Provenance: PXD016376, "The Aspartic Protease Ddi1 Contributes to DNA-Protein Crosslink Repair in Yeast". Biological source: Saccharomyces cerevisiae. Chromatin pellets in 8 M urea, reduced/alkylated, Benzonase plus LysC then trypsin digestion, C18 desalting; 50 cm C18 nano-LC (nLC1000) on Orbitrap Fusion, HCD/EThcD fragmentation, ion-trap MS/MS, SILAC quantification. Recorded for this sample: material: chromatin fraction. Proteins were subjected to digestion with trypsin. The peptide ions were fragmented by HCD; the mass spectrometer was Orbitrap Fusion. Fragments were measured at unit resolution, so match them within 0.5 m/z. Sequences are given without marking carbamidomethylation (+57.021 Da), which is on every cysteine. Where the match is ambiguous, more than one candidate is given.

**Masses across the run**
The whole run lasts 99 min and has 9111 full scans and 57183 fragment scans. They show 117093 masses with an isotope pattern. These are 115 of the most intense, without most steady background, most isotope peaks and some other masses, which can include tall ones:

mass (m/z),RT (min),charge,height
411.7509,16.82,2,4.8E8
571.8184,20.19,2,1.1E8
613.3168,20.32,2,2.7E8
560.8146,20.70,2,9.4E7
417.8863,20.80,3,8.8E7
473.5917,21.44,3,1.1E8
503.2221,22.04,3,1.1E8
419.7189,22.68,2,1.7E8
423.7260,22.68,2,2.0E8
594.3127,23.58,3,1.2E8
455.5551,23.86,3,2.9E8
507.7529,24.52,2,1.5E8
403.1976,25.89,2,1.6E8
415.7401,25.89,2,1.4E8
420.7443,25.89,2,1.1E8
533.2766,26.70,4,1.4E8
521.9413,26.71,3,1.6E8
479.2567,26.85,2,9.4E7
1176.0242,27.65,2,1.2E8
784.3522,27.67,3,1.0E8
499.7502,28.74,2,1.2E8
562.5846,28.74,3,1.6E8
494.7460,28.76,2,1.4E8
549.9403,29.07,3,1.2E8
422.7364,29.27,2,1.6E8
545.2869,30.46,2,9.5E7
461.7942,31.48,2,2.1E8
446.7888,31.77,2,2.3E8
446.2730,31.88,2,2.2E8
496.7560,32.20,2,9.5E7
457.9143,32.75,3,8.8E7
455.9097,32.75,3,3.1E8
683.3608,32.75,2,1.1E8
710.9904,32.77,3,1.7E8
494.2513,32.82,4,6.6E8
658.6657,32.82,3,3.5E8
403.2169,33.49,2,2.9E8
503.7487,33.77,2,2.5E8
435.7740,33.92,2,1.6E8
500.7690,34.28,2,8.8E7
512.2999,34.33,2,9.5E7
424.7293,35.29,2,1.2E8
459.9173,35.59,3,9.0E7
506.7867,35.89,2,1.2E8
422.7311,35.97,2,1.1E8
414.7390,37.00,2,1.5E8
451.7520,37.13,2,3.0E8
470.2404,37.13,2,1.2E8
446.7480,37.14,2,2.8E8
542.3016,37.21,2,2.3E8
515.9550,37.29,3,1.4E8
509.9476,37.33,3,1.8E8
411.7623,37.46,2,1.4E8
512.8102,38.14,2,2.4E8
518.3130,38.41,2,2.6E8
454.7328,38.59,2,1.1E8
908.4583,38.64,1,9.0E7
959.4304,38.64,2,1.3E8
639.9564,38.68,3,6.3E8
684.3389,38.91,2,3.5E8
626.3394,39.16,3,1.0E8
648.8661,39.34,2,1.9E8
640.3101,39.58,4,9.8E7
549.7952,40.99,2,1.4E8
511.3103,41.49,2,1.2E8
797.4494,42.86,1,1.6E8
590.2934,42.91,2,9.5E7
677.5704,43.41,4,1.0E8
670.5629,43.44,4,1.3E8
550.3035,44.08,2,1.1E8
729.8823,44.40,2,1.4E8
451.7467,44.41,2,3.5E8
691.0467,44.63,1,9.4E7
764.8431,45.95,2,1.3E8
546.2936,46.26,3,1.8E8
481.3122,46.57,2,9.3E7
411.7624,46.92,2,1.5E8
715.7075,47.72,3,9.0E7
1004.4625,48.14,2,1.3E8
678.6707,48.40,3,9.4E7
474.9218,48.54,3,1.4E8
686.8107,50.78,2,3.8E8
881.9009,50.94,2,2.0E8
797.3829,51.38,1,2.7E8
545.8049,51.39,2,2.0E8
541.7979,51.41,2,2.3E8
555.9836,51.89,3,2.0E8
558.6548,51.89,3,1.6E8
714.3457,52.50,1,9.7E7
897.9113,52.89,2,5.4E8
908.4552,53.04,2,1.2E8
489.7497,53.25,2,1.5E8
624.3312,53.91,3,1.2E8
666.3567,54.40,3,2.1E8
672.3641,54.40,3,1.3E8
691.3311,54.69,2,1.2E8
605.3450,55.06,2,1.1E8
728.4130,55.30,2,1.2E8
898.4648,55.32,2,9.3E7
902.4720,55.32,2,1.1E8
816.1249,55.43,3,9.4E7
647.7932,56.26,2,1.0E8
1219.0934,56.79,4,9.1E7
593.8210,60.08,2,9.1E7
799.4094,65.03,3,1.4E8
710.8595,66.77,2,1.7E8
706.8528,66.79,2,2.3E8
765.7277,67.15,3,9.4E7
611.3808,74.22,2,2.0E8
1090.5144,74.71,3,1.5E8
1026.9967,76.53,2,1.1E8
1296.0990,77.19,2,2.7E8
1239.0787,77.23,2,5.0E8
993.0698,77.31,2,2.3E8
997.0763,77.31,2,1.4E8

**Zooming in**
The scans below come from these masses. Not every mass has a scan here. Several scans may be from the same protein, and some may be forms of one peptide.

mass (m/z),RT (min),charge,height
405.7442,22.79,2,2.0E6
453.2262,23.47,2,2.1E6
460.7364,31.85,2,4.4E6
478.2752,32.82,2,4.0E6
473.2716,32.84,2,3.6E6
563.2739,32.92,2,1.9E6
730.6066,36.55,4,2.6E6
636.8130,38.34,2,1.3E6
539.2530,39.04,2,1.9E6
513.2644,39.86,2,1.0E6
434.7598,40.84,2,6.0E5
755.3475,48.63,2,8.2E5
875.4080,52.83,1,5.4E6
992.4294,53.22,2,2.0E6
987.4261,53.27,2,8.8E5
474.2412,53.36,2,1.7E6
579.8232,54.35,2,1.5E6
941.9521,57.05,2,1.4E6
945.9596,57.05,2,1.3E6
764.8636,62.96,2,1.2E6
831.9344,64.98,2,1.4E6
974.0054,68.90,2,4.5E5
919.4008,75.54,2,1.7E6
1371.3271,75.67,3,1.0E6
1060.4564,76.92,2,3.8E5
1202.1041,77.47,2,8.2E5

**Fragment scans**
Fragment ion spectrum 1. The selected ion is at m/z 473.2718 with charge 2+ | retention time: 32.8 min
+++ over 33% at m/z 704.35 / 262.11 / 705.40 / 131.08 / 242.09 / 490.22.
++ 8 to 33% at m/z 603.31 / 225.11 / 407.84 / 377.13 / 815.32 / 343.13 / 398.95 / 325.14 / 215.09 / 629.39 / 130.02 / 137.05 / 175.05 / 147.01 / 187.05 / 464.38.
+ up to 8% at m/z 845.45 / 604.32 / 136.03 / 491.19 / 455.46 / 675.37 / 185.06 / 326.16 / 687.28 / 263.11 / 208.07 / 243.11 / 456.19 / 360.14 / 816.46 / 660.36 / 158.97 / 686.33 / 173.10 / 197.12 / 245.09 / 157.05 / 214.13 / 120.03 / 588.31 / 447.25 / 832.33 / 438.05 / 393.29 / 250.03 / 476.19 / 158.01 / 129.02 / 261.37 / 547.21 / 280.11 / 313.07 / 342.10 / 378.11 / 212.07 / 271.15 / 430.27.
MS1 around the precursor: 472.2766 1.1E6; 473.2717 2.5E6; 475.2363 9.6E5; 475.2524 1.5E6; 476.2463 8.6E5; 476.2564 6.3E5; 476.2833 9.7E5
Candidates, best first:
1. LQTIIDSR: 0.99
Identified fragments:
| m/z | ion |
|---|---|
| 157.05 | y1-H2O |
| 175.05 | y1 |
| 214.13 | a2 |
| 225.11 | b2-NH3 |
| 242.09 | b2 |
| 245.09 | y2-NH3 |
| 262.11 | y2 |
| 325.14 | b3-H2O |
| 343.13 | b3 |
| 360.14 | y3-NH3 |
| 377.13 | y3 |
| 378.11 | y3 isotope |
| 407.84 | y7-H2O++ |
| 456.19 | b4 |
| 464.38 | parent-H2O++ |
| 490.22 | y4 |
| 491.19 | y4 isotope |
| 603.31 | y5 |
| 604.32 | y5 isotope |
| 686.33 | y6-H2O |
| 687.28 | y6-NH3 |
| 704.35 | y6 |
| 705.40 | y6 isotope |
| 815.32 | y7-NH3 |
| 816.46 | y7-NH3 isotope |
| 832.33 | y7 |

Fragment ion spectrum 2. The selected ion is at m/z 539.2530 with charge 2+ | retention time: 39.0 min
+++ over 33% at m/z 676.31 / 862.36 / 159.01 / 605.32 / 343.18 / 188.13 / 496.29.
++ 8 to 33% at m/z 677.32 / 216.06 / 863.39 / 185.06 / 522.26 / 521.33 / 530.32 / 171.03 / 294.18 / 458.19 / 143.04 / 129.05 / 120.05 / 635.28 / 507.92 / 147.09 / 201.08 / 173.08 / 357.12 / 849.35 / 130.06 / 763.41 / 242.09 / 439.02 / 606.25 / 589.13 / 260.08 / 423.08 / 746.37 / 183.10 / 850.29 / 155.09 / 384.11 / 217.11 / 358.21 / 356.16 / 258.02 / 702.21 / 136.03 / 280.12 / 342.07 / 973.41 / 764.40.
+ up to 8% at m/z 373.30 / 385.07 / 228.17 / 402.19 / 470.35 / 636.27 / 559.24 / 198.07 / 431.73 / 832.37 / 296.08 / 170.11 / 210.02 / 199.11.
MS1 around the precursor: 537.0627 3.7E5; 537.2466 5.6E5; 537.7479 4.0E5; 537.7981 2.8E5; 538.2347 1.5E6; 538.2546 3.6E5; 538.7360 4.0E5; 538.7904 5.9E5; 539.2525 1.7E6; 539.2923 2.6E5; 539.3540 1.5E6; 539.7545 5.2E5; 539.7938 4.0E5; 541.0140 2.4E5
Candidates, best first:
1. NTWAFDGTR[Label:13C(6)15N(4)]: 0.99
Identified fragments:
| m/z | ion |
|---|---|
| 120.05 | immonium F |
| 159.01 | immonium W |
| 185.06 | y1 |
| 188.13 | a2 |
| 198.07 | b2-H2O |
| 216.06 | b2 |
| 343.18 | y3 |
| 384.11 | b3-H2O |
| 402.19 | b3 |
| 431.73 | y7++ |
| 458.19 | y4 |
| 530.32 | parent-H2O++ |
| 605.32 | y5 |
| 606.25 | y5 isotope |
| 676.31 | y6 |
| 677.32 | y6 isotope |
| 862.36 | y7 |
| 863.39 | y7 isotope |

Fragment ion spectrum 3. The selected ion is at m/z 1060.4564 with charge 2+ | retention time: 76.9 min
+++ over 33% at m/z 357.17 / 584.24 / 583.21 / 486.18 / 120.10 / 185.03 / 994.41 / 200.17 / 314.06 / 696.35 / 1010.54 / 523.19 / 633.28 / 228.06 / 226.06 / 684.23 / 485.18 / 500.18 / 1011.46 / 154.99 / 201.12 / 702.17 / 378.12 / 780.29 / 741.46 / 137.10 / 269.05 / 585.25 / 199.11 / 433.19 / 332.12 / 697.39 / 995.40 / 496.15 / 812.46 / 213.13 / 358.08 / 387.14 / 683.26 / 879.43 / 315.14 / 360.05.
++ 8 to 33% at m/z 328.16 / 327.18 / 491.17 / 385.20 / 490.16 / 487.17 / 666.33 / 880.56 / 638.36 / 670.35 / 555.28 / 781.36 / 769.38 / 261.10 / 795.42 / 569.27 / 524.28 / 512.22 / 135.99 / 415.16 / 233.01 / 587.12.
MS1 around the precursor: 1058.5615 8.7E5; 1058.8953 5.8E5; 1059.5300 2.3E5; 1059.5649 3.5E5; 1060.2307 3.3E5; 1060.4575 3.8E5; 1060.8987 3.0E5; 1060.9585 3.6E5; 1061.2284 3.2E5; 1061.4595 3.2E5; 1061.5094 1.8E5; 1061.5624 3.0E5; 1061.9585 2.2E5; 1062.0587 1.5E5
Candidates, best first:
1. DSETGDNPYFDVFFEMAK[Label:13C(6)15N(2)]: 0.99
Identified fragments:
| m/z | ion |
|---|---|
| 120.10 | immonium F |
| 135.99 | immonium Y |
| 137.10 | y1-H2O |
| 154.99 | y1 |
| 185.03 | b2-H2O |
| 226.06 | y2 |
| 314.06 | b3-H2O |
| 332.12 | b3 |
| 357.17 | y3 |
| 358.08 | y3 isotope |
| 433.19 | b4 |
| 486.18 | y4 |
| 487.17 | y4 isotope |
| 490.16 | b5 |
| 587.12 | b6-H2O |
| 633.28 | y5 |
| 702.17 | b7-NH3 |
| 780.29 | y6 |
| 879.43 | y7 |
| 994.41 | y8 |
| 995.40 | y8 isotope |

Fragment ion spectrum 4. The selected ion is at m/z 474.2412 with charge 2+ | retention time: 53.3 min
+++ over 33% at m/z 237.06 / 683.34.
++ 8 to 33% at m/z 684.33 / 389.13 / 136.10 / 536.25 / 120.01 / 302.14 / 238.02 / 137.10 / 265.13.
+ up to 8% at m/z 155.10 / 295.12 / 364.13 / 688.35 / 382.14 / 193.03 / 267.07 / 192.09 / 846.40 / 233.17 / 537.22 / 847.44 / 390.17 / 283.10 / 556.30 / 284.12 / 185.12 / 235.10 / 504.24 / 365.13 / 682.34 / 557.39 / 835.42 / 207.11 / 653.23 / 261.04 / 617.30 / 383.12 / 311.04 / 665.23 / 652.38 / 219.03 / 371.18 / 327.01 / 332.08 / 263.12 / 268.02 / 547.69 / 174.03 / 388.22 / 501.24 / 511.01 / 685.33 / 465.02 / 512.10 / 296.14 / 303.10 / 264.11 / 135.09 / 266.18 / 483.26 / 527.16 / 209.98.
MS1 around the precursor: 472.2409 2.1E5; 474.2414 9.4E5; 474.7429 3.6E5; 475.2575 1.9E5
Candidates, best first:
1. TYFFSFK[Label:13C(6)15N(2)]: 0.99
Identified fragments:
| m/z | ion |
|---|---|
| 120.01 | immonium F |
| 136.10 | immonium Y |
| 155.10 | y1 |
| 237.06 | a2 |
| 265.13 | b2 |
| 302.14 | y2 |
| 389.13 | y3 |
| 390.17 | y3 isotope |
| 536.25 | y4 |
| 537.22 | y4 isotope |
| 683.34 | y5 |
| 684.33 | y5 isotope |
| 846.40 | y6 |

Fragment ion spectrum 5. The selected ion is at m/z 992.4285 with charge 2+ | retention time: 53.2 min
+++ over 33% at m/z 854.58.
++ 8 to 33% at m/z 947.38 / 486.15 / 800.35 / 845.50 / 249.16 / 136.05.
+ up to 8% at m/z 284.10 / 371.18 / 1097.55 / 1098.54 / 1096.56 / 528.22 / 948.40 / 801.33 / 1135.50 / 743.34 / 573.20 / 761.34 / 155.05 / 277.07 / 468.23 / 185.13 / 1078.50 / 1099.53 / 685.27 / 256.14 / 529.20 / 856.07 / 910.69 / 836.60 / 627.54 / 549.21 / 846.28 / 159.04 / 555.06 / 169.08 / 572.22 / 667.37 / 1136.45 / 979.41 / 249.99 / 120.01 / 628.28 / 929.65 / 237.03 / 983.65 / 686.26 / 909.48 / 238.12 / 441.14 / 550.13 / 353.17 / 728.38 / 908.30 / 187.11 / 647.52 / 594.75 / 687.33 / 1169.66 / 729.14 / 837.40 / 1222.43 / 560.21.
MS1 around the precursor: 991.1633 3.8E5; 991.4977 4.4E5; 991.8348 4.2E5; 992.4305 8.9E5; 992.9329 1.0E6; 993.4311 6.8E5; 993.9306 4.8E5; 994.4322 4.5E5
Candidates, best first:
1. YLPGESDSGMFGGNSNWR[Label:13C(6)15N(4)]: 0.99
Identified fragments:
| m/z | ion |
|---|---|
| 185.13 | y1 |
| 249.16 | a2 |
| 277.07 | b2 |
| 371.18 | y2 |
| 468.23 | y3-NH3 |
| 743.34 | y6 |
| 800.35 | y7 |
| 801.33 | y7 isotope |
| 845.50 | y16-H2O++ |
| 854.58 | y16++ |
| 947.38 | y8 |
| 948.40 | y8 isotope |
| 1078.50 | y9 |
| 1135.50 | y10 |
| 1136.45 | y10 isotope |

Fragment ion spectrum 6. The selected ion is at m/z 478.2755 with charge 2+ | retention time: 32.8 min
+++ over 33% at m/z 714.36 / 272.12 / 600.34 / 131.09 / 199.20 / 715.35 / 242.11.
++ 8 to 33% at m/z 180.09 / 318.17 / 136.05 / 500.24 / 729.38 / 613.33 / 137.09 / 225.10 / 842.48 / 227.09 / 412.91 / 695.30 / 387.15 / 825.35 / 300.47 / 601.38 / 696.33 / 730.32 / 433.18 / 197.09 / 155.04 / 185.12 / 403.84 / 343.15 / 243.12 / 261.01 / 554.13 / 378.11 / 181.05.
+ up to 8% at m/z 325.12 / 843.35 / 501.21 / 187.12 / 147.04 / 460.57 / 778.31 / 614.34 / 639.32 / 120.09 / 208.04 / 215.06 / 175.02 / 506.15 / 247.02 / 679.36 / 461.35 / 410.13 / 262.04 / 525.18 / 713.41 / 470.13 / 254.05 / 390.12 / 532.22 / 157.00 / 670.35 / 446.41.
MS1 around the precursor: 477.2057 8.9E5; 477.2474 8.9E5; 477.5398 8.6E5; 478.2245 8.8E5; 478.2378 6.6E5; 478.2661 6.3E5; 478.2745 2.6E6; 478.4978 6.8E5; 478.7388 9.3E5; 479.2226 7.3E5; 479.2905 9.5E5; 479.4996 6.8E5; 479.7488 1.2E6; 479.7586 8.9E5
Compared with scan 1, the neutral mass is about 10.01 Da heavier. Shared peaks include that scan's b2 and b3. Shifted by that mass: that scan's y1 to 185.12, y2 to 272.12, y3 to 387.15, y4 to 500.24, y5 to 613.33.
Candidates, best first:
1. LQTIIDSR[Label:13C(6)15N(4)]: 0.99
Identified fragments:
| m/z | ion |
|---|---|
| 185.12 | y1 |
| 225.10 | b2-NH3 |
| 242.11 | b2 |
| 254.05 | y2-H2O |
| 272.12 | y2 |
| 325.12 | b3-H2O |
| 343.15 | b3 |
| 387.15 | y3 |
| 500.24 | y4 |
| 501.21 | y4 isotope |
| 613.33 | y5 |
| 614.34 | y5 isotope |
| 714.36 | y6 |
| 715.35 | y6 isotope |
| 842.48 | y7 |
| 843.35 | y7 isotope |

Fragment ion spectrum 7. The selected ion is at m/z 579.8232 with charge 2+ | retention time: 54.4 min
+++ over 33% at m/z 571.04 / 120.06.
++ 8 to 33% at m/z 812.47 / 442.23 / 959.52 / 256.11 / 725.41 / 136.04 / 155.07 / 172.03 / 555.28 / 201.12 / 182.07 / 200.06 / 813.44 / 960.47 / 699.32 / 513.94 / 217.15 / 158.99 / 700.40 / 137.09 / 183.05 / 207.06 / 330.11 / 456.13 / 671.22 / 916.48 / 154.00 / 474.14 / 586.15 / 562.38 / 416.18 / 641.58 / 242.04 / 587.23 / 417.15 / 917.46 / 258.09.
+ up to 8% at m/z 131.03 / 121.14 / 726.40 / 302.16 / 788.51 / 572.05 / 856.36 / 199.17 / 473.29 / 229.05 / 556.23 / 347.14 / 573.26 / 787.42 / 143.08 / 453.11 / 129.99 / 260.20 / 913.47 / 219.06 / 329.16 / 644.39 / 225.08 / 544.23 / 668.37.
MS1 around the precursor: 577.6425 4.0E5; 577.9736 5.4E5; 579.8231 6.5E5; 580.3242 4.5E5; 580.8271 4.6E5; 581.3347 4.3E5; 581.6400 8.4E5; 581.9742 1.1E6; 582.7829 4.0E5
Candidates, best first:
1. QAFSGLLWTK[Label:13C(6)15N(2)]: 0.99
Identified fragments:
| m/z | ion |
|---|---|
| 120.06 | immonium F |
| 155.07 | y1 |
| 158.99 | immonium W |
| 172.03 | a2 |
| 182.07 | b2-H2O |
| 200.06 | b2 |
| 256.11 | y2 |
| 329.16 | b3-H2O |
| 330.11 | b3-NH3 |
| 347.14 | b3 |
| 416.18 | b4-H2O |
| 442.23 | y3 |
| 473.29 | b5-H2O |
| 474.14 | b5-NH3 |
| 555.28 | y4 |
| 556.23 | y4 isotope |
| 571.04 | parent-H2O++ |
| 668.37 | y5 |
| 699.32 | b7-H2O |
| 725.41 | y6 |
| 726.40 | y6 isotope |
| 812.47 | y7 |
| 813.44 | y7 isotope |
| 959.52 | y8 |
| 960.47 | y8 isotope |

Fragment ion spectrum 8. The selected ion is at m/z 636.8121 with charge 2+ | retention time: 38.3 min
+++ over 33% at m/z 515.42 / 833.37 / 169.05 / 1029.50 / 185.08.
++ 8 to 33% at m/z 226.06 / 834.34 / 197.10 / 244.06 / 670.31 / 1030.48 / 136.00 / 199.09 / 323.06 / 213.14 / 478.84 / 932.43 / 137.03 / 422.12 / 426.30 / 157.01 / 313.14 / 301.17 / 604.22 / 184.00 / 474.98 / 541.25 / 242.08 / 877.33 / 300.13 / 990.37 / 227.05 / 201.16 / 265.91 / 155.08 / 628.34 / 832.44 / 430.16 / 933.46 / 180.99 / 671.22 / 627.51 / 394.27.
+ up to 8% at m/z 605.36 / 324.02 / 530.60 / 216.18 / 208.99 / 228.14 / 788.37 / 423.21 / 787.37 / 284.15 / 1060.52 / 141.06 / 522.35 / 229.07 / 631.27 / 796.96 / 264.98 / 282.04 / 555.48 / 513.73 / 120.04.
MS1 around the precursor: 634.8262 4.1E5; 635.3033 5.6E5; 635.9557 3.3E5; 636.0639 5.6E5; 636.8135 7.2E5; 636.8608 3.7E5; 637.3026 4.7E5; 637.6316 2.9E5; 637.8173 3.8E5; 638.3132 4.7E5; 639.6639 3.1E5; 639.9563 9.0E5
Candidates, best first:
1. ENPVYEDIASK[Label:13C(6)15N(2)]: 0.99
Identified fragments:
| m/z | ion |
|---|---|
| 136.00 | immonium Y |
| 155.08 | y1 |
| 216.18 | a2 |
| 226.06 | b2-H2O |
| 242.08 | y2 |
| 244.06 | b2 |
| 313.14 | y3 or a3 |
| 323.06 | b3-H2O |
| 422.12 | b4-H2O |
| 426.30 | y4 |
| 515.42 | y9++ |
| 541.25 | y5 |
| 670.31 | y6 |
| 671.22 | y6 isotope |
| 833.37 | y7 |
| 834.34 | y7 isotope |
| 932.43 | y8 |
| 933.46 | y8 isotope |
| 1029.50 | y9 |
| 1030.48 | y9 isotope |

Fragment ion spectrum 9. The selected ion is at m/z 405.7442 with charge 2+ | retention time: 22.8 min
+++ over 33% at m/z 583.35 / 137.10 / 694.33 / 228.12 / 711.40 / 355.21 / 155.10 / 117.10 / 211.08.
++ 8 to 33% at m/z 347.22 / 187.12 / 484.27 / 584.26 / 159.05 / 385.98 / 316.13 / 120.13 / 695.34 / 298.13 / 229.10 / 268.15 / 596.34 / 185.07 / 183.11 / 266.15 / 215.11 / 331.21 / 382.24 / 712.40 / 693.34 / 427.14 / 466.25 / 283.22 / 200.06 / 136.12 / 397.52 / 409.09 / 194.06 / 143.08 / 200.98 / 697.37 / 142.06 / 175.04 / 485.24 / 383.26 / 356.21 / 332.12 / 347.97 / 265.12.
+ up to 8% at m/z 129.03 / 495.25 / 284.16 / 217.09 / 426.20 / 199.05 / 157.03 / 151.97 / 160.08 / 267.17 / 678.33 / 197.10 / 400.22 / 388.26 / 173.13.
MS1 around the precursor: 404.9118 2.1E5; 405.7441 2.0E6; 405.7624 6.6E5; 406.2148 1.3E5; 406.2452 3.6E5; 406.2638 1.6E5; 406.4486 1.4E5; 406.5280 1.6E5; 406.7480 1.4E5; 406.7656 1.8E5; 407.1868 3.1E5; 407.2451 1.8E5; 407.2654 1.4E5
Candidates, best first:
1. VQVESLK[Label:13C(6)15N(2)]: 0.99
Identified fragments:
| m/z | ion |
|---|---|
| 137.10 | y1-H2O |
| 155.10 | y1 |
| 200.06 | a2 |
| 211.08 | b2-NH3 |
| 228.12 | b2 |
| 268.15 | y2 |
| 355.21 | y3 |
| 466.25 | y4-H2O |
| 484.27 | y4 |
| 485.24 | y4 isotope |
| 583.35 | y5 |
| 584.26 | y5 isotope |
| 693.34 | y6-H2O |
| 711.40 | y6 |
| 712.40 | y6 isotope |

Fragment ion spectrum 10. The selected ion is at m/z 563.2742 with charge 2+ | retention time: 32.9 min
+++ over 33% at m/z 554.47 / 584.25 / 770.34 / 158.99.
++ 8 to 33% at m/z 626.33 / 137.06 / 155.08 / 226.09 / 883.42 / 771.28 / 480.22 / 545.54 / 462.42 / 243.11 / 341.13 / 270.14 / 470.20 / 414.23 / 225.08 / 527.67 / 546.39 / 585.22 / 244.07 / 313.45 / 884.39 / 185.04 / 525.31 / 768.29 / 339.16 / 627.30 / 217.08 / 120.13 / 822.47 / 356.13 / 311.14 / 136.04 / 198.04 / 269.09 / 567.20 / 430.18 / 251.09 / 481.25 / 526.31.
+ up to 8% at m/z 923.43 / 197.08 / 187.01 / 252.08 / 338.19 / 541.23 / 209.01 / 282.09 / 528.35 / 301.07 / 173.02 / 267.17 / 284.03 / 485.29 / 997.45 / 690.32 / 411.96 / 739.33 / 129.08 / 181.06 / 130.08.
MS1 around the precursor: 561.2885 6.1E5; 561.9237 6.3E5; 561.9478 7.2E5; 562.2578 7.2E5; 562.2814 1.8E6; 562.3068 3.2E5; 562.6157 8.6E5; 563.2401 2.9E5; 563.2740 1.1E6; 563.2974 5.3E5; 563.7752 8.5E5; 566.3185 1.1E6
Candidates, best first:
1. QNLWNEADK[Label:13C(6)15N(2)]: 0.99
Identified fragments:
| m/z | ion |
|---|---|
| 137.06 | y1-H2O |
| 155.08 | y1 |
| 158.99 | immonium W |
| 225.08 | b2-H2O |
| 226.09 | b2-NH3 |
| 243.11 | b2 |
| 270.14 | y2 |
| 338.19 | b3-H2O |
| 339.16 | b3-NH3 |
| 341.13 | y3 |
| 356.13 | b3 |
| 470.20 | y4 |
| 525.31 | b4-NH3 |
| 554.47 | parent-H2O++ |
| 567.20 | y5-NH3 |
| 584.25 | y5 |
| 585.22 | y5 isotope |
| 768.29 | b6-NH3 |
| 770.34 | y6 |
| 771.28 | y6 isotope |
| 883.42 | y7 |
| 884.39 | y7 isotope |
| 997.45 | y8 |

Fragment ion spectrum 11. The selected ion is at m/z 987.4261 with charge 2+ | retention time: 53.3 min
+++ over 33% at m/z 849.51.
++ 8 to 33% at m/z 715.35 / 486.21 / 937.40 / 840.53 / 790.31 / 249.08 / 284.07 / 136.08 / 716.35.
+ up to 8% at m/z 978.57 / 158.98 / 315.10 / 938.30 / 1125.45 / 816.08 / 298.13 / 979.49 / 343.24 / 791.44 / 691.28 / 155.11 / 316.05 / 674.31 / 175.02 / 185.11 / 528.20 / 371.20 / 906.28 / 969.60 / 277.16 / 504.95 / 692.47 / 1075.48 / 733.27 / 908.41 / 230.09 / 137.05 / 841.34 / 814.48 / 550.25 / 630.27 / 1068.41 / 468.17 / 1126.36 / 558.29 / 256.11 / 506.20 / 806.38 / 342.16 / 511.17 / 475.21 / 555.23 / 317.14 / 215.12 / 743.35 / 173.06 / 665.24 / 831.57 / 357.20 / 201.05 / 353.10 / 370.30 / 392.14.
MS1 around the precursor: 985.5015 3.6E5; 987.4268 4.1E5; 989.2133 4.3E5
Against scan 5, the neutral mass is about 10.00 Da lighter. The peaks in common include that scan's b2. Moved by the same mass: that scan's y1 to 175.02, y6 to 733.27, y7 to 790.31, y8 to 937.40, y9 to 1068.41.
Candidates, best first:
1. YLPGESDSGMFGGNSNWR: 0.90
Identified fragments:
| m/z | ion |
|---|---|
| 158.98 | immonium W |
| 175.02 | y1 |
| 249.08 | a2 |
| 277.16 | b2 |
| 343.24 | y2-H2O |
| 475.21 | y3 |
| 715.35 | y6-H2O |
| 733.27 | y6 |
| 790.31 | y7 |
| 791.44 | y7 isotope |
| 840.53 | y16-H2O++ |
| 849.51 | y16++ |
| 906.28 | b9 |
| 937.40 | y8 |
| 938.30 | y8 isotope |
| 1068.41 | y9 |
| 1125.45 | y10 |
| 1126.36 | y10 isotope |

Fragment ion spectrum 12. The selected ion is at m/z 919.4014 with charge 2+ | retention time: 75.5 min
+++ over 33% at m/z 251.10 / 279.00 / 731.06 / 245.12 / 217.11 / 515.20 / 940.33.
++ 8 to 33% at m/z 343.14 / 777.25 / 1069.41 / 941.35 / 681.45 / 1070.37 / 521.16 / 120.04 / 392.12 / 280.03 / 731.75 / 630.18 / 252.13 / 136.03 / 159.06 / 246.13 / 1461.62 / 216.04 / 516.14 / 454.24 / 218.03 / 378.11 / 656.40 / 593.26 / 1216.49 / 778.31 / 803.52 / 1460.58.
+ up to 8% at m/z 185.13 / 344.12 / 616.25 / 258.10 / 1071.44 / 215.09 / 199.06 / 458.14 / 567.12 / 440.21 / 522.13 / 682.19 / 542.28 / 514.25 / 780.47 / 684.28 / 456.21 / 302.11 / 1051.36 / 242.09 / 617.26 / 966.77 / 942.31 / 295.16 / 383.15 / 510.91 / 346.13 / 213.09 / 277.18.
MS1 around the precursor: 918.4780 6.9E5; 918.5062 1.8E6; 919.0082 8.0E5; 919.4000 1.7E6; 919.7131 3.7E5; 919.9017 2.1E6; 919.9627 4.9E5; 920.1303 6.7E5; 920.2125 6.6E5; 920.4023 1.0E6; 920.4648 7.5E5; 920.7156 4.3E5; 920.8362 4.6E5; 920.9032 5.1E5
Candidates, best first:
1. DYVPFFEYFDGDTGR[Label:13C(6)15N(4)]: 0.99
Identified fragments:
| m/z | ion |
|---|---|
| 120.04 | immonium F |
| 136.03 | immonium Y |
| 185.13 | y1 |
| 242.09 | y2 |
| 251.10 | a2 |
| 279.00 | b2 |
| 343.14 | y3 |
| 378.11 | b3 |
| 440.21 | y4-H2O |
| 458.14 | y4 |
| 515.20 | y5 |
| 516.14 | y5 isotope |
| 630.18 | y6 |
| 682.19 | y11++ |
| 731.06 | y12++ |
| 777.25 | y7 |
| 778.31 | y7 isotope |
| 780.47 | y13++ |
| 940.33 | y8 |
| 941.35 | y8 isotope |
| 1051.36 | y9-H2O |
| 1069.41 | y9 |
| 1070.37 | y9 isotope |
| 1216.49 | y10 |
| 1460.58 | y12 |

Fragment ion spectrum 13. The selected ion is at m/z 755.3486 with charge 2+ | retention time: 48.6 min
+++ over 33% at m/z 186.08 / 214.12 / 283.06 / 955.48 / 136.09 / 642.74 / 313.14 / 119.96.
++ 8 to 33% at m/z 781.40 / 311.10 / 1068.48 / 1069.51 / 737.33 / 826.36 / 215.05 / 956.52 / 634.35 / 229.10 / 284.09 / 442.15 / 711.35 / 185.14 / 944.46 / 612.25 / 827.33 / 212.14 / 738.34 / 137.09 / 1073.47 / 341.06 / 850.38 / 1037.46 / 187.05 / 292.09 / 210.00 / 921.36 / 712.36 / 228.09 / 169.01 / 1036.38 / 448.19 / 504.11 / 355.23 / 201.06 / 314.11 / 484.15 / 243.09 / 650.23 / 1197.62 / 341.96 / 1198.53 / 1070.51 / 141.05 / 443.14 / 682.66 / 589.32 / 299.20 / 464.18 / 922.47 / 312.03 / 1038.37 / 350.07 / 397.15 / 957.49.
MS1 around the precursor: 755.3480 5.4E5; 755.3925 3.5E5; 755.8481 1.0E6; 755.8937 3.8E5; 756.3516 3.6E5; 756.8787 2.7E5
Candidates, best first:
1. FYYDAISWGDHK[Label:13C(6)15N(2)]: 0.99
Identified fragments:
| m/z | ion |
|---|---|
| 136.09 | immonium Y |
| 283.06 | a2 |
| 292.09 | y2 |
| 311.10 | b2 |
| 464.18 | y4 |
| 589.32 | b4 |
| 650.23 | y5 |
| 737.33 | y6 |
| 850.38 | y7 |
| 921.36 | y8 |
| 922.47 | y8 isotope |
| 1036.38 | y9 |

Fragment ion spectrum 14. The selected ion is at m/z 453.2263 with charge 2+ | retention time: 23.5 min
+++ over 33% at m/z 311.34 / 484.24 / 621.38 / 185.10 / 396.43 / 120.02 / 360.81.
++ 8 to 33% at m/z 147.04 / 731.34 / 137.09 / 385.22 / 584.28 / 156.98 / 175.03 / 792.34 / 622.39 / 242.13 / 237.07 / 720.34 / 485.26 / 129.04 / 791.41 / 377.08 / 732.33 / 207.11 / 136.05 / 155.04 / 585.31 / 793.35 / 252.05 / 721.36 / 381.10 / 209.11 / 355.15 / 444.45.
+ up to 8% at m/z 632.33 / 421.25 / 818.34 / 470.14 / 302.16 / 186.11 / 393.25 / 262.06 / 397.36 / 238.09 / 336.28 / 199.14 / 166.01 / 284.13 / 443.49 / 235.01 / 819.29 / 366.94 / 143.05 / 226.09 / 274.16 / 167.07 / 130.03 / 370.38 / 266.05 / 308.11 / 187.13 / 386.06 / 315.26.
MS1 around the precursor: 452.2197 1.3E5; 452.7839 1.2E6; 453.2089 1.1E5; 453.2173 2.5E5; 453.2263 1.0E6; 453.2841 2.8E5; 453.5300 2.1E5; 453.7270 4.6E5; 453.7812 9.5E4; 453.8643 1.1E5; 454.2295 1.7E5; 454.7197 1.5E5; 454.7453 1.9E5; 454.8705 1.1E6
Candidates, best first:
1. SSFNDISK[Label:13C(6)15N(2)]: 0.99
Identified fragments:
| m/z | ion |
|---|---|
| 120.02 | immonium F |
| 137.09 | y1-H2O |
| 147.04 | a2 |
| 155.04 | y1 |
| 156.98 | b2-H2O |
| 175.03 | b2 |
| 242.13 | y2 |
| 355.15 | y3 |
| 444.45 | parent-H2O++ |
| 470.14 | y4 |
| 584.28 | y5 |
| 585.31 | y5 isotope |
| 731.34 | y6 |
| 732.33 | y6 isotope |
| 818.34 | y7 |

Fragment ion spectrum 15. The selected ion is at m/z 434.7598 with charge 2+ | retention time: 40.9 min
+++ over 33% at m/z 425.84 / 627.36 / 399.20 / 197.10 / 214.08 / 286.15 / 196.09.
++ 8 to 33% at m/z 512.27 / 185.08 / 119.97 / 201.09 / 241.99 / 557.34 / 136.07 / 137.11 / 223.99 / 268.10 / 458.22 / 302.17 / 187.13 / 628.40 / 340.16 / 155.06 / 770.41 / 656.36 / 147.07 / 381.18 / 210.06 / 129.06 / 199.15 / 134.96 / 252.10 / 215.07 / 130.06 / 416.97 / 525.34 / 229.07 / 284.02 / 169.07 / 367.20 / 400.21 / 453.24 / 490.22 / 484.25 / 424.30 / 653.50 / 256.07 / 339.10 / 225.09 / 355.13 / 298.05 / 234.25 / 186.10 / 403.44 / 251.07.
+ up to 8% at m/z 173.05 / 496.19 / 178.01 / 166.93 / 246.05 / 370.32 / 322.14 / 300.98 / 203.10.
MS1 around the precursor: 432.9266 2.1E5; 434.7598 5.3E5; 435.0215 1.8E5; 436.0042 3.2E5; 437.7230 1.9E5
Candidates, best first:
1. QLDLLTR[Label:13C(6)15N(4)]: 0.99
Identified fragments:
| m/z | ion |
|---|---|
| 166.93 | y1-H2O |
| 185.08 | y1 |
| 214.08 | a2 |
| 241.99 | b2 |
| 268.10 | y2-H2O |
| 286.15 | y2 |
| 339.10 | b3-H2O |
| 340.16 | b3-NH3 |
| 381.18 | y3-H2O |
| 399.20 | y3 |
| 400.21 | y3 isotope |
| 425.84 | parent-H2O++ |
| 453.24 | b4-NH3 |
| 512.27 | y4 |
| 627.36 | y5 |
| 628.40 | y5 isotope |

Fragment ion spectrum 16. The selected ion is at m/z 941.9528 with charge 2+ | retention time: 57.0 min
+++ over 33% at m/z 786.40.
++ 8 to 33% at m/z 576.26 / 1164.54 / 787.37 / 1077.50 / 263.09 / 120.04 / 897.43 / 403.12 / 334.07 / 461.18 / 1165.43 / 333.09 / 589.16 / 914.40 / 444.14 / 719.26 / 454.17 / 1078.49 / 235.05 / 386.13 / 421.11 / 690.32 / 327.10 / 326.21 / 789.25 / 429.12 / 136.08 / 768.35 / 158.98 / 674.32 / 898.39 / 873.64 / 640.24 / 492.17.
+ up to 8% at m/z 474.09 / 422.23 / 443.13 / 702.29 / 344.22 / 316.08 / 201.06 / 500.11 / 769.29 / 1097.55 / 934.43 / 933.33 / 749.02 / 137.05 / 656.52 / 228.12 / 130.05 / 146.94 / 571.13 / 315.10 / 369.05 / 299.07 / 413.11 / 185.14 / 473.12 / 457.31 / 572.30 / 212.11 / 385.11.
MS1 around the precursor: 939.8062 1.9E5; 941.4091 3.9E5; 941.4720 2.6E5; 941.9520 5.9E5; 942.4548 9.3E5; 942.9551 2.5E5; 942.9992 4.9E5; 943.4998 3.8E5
Candidates, best first:
1. FDASANLSYQPIDQWK: 0.99
Identified fragments:
| m/z | ion |
|---|---|
| 130.05 | y1-NH3 |
| 136.08 | immonium Y |
| 146.94 | y1 |
| 158.98 | immonium W |
| 235.05 | a2 |
| 263.09 | b2 |
| 315.10 | y2-H2O |
| 333.09 | y2 |
| 334.07 | b3 |
| 403.12 | b4-H2O |
| 421.11 | b4 |
| 443.13 | y3-H2O |
| 444.14 | y3-NH3 |
| 461.18 | y3 |
| 474.09 | b5-H2O |
| 492.17 | b5 |
| 576.26 | y4 |
| 589.16 | b6-NH3 |
| 702.29 | b7-NH3 |
| 719.26 | b7 |
| 768.35 | y6-H2O |
| 786.40 | y6 |
| 787.37 | y6 isotope |
| 789.25 | b8-NH3 |
| 897.43 | y7-NH3 |
| 898.39 | y7-NH3 isotope |
| 914.40 | y7 |
| 1077.50 | y8 |
| 1078.49 | y8 isotope |
| 1097.55 | b10 |
| 1164.54 | y9 |
| 1165.43 | y9 isotope |

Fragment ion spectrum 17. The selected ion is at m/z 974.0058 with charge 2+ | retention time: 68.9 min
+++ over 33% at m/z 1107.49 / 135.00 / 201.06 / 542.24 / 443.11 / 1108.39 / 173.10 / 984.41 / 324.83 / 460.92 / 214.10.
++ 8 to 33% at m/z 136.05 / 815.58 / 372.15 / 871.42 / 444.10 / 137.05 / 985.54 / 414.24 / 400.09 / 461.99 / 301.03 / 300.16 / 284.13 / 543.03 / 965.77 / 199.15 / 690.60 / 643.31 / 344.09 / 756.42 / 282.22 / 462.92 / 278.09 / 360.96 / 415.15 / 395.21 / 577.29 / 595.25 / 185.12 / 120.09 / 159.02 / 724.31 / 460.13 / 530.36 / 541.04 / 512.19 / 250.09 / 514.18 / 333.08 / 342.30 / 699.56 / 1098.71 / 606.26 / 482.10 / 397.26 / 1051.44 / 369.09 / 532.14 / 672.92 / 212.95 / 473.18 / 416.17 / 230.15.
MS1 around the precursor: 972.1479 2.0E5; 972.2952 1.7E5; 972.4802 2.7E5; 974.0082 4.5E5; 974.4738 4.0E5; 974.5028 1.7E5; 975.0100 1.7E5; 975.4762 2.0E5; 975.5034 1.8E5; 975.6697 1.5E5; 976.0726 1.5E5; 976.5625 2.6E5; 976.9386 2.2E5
Candidates, best first:
1. SLVNYTATILDLTEEEK[Label:13C(6)15N(2)]: 0.99
Identified fragments:
| m/z | ion |
|---|---|
| 136.05 | immonium Y |
| 173.10 | a2 |
| 201.06 | b2 |
| 282.22 | b3-H2O |
| 284.13 | y2 |
| 300.16 | b3 |
| 395.21 | y3-H2O |
| 397.26 | b4-NH3 |
| 414.24 | b4 |
| 542.24 | y4 |
| 577.29 | b5 |
| 643.31 | y5 |
| 756.42 | y6 |
| 871.42 | y7 |
| 984.41 | y8 |
| 985.54 | y8 isotope |

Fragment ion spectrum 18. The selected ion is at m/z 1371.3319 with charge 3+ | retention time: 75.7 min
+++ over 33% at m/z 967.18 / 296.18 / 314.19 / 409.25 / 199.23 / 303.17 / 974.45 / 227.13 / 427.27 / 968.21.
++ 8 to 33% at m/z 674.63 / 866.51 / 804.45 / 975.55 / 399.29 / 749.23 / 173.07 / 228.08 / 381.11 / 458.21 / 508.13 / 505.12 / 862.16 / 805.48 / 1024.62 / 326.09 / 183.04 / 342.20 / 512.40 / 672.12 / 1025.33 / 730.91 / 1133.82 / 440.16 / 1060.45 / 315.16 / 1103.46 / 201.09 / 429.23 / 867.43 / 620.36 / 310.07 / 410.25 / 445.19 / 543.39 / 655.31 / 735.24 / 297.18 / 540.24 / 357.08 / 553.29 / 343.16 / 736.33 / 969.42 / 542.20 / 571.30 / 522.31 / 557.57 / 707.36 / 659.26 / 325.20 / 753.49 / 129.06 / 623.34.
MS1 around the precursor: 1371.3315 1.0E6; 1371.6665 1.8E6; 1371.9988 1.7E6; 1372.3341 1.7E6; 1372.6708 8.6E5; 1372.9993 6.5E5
Candidates, best first:
1. LLSILDQTIDTYQVNEFADPIDFIEDEPKEDSDGVK: 0.99
Identified fragments:
| m/z | ion |
|---|---|
| 129.06 | y1-H2O |
| 199.23 | a2 |
| 227.13 | b2 |
| 296.18 | b3-H2O |
| 303.17 | y3 |
| 314.19 | b3 |
| 399.29 | a4 |
| 409.25 | b4-H2O |
| 410.25 | b4-H2O isotope |
| 427.27 | b4 |
| 505.12 | y5 |
| 512.40 | a5 |
| 522.31 | b5-H2O |
| 620.36 | y6 |
| 655.31 | b6 |
| 730.91 | y13++ |
| 749.23 | y7 |
| 804.45 | y14++ |
| 866.51 | b8-H2O |
| 967.18 | y25+++ or y17++ |
| 974.45 | y9 |
| 975.55 | y9 isotope |
| 1024.62 | y18++ |
| 1060.45 | y19++ |
| 1103.46 | y10 |
| 1133.82 | y20++ |

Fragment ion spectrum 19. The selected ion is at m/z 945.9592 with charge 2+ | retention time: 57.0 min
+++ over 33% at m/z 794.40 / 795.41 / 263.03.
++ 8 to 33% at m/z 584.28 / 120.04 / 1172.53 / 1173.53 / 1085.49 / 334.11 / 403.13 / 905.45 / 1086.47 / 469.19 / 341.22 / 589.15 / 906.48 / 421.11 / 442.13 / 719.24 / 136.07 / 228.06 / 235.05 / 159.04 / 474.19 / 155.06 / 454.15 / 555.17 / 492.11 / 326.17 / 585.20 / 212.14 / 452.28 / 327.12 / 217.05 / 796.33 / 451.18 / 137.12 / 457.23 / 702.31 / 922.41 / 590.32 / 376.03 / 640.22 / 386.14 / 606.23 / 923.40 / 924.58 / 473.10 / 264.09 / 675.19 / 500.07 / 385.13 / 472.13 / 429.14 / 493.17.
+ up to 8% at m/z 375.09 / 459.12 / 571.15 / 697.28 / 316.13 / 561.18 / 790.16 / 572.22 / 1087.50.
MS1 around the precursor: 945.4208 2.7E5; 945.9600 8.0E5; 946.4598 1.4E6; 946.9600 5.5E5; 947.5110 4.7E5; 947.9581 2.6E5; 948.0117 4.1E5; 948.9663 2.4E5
Compared with scan 16, the neutral mass is about 8.01 Da heavier. The peaks in common include scan 16's b2, b3, b4, b5 and b7. Moved by the same mass: scan 16's y1 to 155.06, y2 to 341.22, y3 to 469.19, y4 to 584.28, y6 to 794.40.
Candidates, best first:
1. FDASANLSYQPIDQWK[Label:13C(6)15N(2)]: 0.99
Identified fragments:
| m/z | ion |
|---|---|
| 136.07 | immonium Y |
| 155.06 | y1 |
| 159.04 | immonium W |
| 235.05 | a2 |
| 263.03 | b2 |
| 316.13 | b3-H2O |
| 334.11 | b3 |
| 341.22 | y2 |
| 403.13 | b4-H2O |
| 421.11 | b4 |
| 451.18 | y3-H2O |
| 469.19 | y3 |
| 474.19 | b5-H2O |
| 492.11 | b5 |
| 584.28 | y4 |
| 585.20 | y4 isotope |
| 589.15 | b6-NH3 |
| 606.23 | b6 |
| 697.28 | y5 |
| 702.31 | b7-NH3 |
| 719.24 | b7 |
| 794.40 | y6 |
| 795.41 | y6 isotope |
| 905.45 | y7-NH3 |
| 922.41 | y7 |
| 1085.49 | y8 |
| 1172.53 | y9 |
| 1173.53 | y9 isotope |

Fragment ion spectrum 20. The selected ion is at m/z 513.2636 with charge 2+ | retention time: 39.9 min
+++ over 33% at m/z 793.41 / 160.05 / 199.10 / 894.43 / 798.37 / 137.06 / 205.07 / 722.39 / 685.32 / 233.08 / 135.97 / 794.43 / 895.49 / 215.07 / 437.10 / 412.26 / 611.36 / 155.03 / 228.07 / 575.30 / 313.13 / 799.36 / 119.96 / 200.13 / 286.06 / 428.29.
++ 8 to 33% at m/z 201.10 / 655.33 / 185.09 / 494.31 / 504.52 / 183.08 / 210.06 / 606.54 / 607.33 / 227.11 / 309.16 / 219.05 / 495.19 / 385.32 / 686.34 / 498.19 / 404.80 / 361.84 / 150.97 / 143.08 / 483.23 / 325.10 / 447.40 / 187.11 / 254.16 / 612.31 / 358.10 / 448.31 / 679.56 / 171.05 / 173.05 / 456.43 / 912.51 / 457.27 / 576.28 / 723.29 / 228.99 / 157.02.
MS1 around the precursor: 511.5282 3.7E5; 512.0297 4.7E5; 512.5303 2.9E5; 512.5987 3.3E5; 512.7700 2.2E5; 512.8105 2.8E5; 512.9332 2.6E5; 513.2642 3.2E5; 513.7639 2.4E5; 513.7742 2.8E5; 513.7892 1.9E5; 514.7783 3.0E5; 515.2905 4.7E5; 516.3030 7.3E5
Candidates, best first:
1. MTAFYSGIK[Label:13C(6)15N(2)]: 0.99
Identified fragments:
| m/z | ion |
|---|---|
| 119.96 | immonium F |
| 135.97 | immonium Y |
| 137.06 | y1-H2O |
| 155.03 | y1 |
| 205.07 | a2 |
| 215.07 | b2-H2O |
| 233.08 | b2 |
| 286.06 | b3-H2O |
| 325.10 | y3 |
| 361.84 | y6++ |
| 412.26 | y4 |
| 504.52 | parent-H2O++ |
| 575.30 | y5 |
| 576.28 | y5 isotope |
| 722.39 | y6 |
| 723.29 | y6 isotope |
| 793.41 | y7 |
| 794.43 | y7 isotope |
| 894.43 | y8 |

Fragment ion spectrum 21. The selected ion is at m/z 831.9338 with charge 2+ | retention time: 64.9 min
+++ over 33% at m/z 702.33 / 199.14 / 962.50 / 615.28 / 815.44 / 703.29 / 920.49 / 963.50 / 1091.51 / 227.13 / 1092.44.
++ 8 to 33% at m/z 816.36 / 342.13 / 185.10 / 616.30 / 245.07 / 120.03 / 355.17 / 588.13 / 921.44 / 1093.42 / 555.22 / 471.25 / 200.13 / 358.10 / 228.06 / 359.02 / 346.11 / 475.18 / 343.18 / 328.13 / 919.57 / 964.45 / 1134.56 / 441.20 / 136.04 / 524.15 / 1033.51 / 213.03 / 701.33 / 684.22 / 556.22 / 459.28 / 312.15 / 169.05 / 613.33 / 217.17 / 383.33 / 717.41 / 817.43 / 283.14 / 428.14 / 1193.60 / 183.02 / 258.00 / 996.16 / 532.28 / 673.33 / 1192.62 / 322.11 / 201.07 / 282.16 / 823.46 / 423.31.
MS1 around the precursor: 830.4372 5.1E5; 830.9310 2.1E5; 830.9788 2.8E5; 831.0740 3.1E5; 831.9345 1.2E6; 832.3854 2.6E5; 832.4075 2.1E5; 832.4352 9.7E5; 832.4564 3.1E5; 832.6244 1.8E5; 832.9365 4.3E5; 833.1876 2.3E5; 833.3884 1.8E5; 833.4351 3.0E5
Candidates, best first:
1. LLDETEFLSPYGIR[Label:13C(6)15N(4)]: 0.99
Identified fragments:
| m/z | ion |
|---|---|
| 120.03 | immonium F |
| 136.04 | immonium Y |
| 185.10 | y1 |
| 199.14 | a2 |
| 227.13 | b2 |
| 342.13 | b3 |
| 355.17 | y3 |
| 471.25 | b4 |
| 615.28 | y5 |
| 616.30 | y5 isotope |
| 673.33 | a6 |
| 701.33 | b6 |
| 702.33 | y6 |
| 703.29 | y6 isotope |
| 815.44 | y7 |
| 816.36 | y7 isotope |
| 962.50 | y8 |
| 963.50 | y8 isotope |
| 1091.51 | y9 |
| 1092.44 | y9 isotope |
| 1192.62 | y10 |

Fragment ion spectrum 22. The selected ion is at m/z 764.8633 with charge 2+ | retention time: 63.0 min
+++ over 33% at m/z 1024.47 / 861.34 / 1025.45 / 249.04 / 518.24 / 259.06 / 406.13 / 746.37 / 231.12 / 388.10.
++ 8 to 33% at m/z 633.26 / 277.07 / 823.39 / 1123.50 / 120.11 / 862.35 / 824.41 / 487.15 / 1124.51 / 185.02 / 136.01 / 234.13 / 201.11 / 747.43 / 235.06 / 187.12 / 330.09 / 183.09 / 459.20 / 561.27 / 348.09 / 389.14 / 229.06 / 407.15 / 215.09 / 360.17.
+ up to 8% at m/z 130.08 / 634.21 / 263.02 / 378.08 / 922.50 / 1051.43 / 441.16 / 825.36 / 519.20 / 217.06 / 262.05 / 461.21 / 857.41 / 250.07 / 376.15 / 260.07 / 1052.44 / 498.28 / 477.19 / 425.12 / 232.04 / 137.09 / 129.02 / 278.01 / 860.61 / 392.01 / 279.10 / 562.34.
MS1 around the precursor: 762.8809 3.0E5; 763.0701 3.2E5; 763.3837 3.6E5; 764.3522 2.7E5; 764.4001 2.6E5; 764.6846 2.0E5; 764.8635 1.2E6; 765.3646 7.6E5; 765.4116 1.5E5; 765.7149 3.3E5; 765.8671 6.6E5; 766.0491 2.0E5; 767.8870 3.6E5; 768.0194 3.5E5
Candidates, best first:
1. EFEVYDIDGLYR[Label:13C(6)15N(4)]: 0.99
Identified fragments:
| m/z | ion |
|---|---|
| 120.11 | immonium F |
| 136.01 | immonium Y |
| 185.02 | y1 |
| 249.04 | a2 |
| 259.06 | b2-H2O |
| 277.07 | b2 |
| 330.09 | y2-H2O |
| 348.09 | y2 |
| 378.08 | a3 |
| 388.10 | b3-H2O |
| 389.14 | b3-H2O isotope |
| 406.13 | b3 |
| 407.15 | b3 isotope |
| 461.21 | y3 |
| 477.19 | a4 |
| 487.15 | b4-H2O |
| 518.24 | y4 |
| 519.20 | y4 isotope |
| 633.26 | y5 |
| 634.21 | y5 isotope |
| 746.37 | y6 |
| 747.43 | y6 isotope |
| 861.34 | y7 |
| 862.35 | y7 isotope |
| 1024.47 | y8 |
| 1025.45 | y8 isotope |
| 1123.50 | y9 |
| 1124.51 | y9 isotope |

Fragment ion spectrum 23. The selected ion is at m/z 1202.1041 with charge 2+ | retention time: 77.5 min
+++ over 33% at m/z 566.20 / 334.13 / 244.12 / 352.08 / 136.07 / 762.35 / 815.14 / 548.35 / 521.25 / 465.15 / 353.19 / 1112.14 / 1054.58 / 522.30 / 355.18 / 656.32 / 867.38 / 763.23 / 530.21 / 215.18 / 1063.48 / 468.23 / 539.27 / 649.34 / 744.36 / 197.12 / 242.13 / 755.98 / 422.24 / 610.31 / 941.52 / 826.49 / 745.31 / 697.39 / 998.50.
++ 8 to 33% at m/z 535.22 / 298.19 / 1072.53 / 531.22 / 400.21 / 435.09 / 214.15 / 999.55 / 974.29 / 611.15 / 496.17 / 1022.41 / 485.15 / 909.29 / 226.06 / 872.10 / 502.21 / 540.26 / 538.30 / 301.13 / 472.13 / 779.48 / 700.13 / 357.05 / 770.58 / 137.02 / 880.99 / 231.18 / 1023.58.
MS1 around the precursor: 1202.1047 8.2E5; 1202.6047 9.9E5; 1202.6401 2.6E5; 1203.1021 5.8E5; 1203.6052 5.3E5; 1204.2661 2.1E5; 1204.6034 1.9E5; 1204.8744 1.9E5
Candidates, best first:
1. DQLDSADYVDNLIDGLSTILSK[Label:13C(6)15N(2)]: 0.99
Identified fragments:
| m/z | ion |
|---|---|
| 136.07 | immonium Y |
| 226.06 | b2-H2O |
| 242.13 | y2 |
| 244.12 | b2 |
| 355.18 | y3 |
| 357.05 | b3 |
| 468.23 | y4 |
| 472.13 | b4 |
| 656.32 | y6 |
| 826.49 | y8 |
| 941.52 | y9 |
| 1054.58 | y10 |

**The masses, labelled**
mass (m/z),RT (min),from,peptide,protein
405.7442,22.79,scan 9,VQVESLK[Label:13C(6)15N(2)],NIP1
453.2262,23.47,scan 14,SSFNDISK[Label:13C(6)15N(2)],NIP1
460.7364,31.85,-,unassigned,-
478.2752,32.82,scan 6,LQTIIDSR[Label:13C(6)15N(4)],NIP1
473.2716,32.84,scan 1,LQTIIDSR,NIP1
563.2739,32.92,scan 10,QNLWNEADK[Label:13C(6)15N(2)],YMR196W
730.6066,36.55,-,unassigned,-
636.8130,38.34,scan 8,ENPVYEDIASK[Label:13C(6)15N(2)],YMR196W
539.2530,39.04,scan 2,NTWAFDGTR[Label:13C(6)15N(4)],YMR196W
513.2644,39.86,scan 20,MTAFYSGIK[Label:13C(6)15N(2)],NIP1
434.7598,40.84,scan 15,QLDLLTR[Label:13C(6)15N(4)],YMR196W
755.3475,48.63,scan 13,FYYDAISWGDHK[Label:13C(6)15N(2)],YMR196W
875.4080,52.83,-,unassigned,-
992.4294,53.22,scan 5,YLPGESDSGMFGGNSNWR[Label:13C(6)15N(4)],YMR196W
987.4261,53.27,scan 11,YLPGESDSGMFGGNSNWR,YMR196W
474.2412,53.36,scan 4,TYFFSFK[Label:13C(6)15N(2)],NIP1
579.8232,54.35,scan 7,QAFSGLLWTK[Label:13C(6)15N(2)],YMR196W
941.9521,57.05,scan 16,FDASANLSYQPIDQWK,NIP1
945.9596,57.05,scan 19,FDASANLSYQPIDQWK[Label:13C(6)15N(2)],NIP1
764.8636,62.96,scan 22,EFEVYDIDGLYR[Label:13C(6)15N(4)],YMR196W
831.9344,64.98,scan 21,LLDETEFLSPYGIR[Label:13C(6)15N(4)],YMR196W
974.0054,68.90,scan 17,SLVNYTATILDLTEEEK[Label:13C(6)15N(2)],YMR196W
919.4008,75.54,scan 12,DYVPFFEYFDGDTGR[Label:13C(6)15N(4)],YMR196W
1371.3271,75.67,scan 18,LLSILDQTIDTYQVNEFADPIDFIEDEPKEDSDGVK,NIP1
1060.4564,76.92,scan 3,DSETGDNPYFDVFFEMAK[Label:13C(6)15N(2)],YMR196W
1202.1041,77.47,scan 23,DQLDSADYVDNLIDGLSTILSK[Label:13C(6)15N(2)],NIP1

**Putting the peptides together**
- Scans 1, 4, 6, 9, 14, 16, 18, 19, 20 and 23: 8 peptides of Eukaryotic translation initiation factor 3 subunit C (NIP1, P32497). These scans cover residues 258-265, 304-363, 471-492, 633-641 and 717-730 of its 812 residues.
- Scans 2, 3, 5, 7, 8, 10, 11, 12, 13, 15, 17, 21 and 22: 12 peptides of Uncharacterized protein YMR196W (YMR196W, Q04336). These scans cover residues 162-191, 226-234, 416-425, 501-507, 632-642, 673-693, 772-785, 809-826, 908-922 and 984-1000 of its 1088 residues.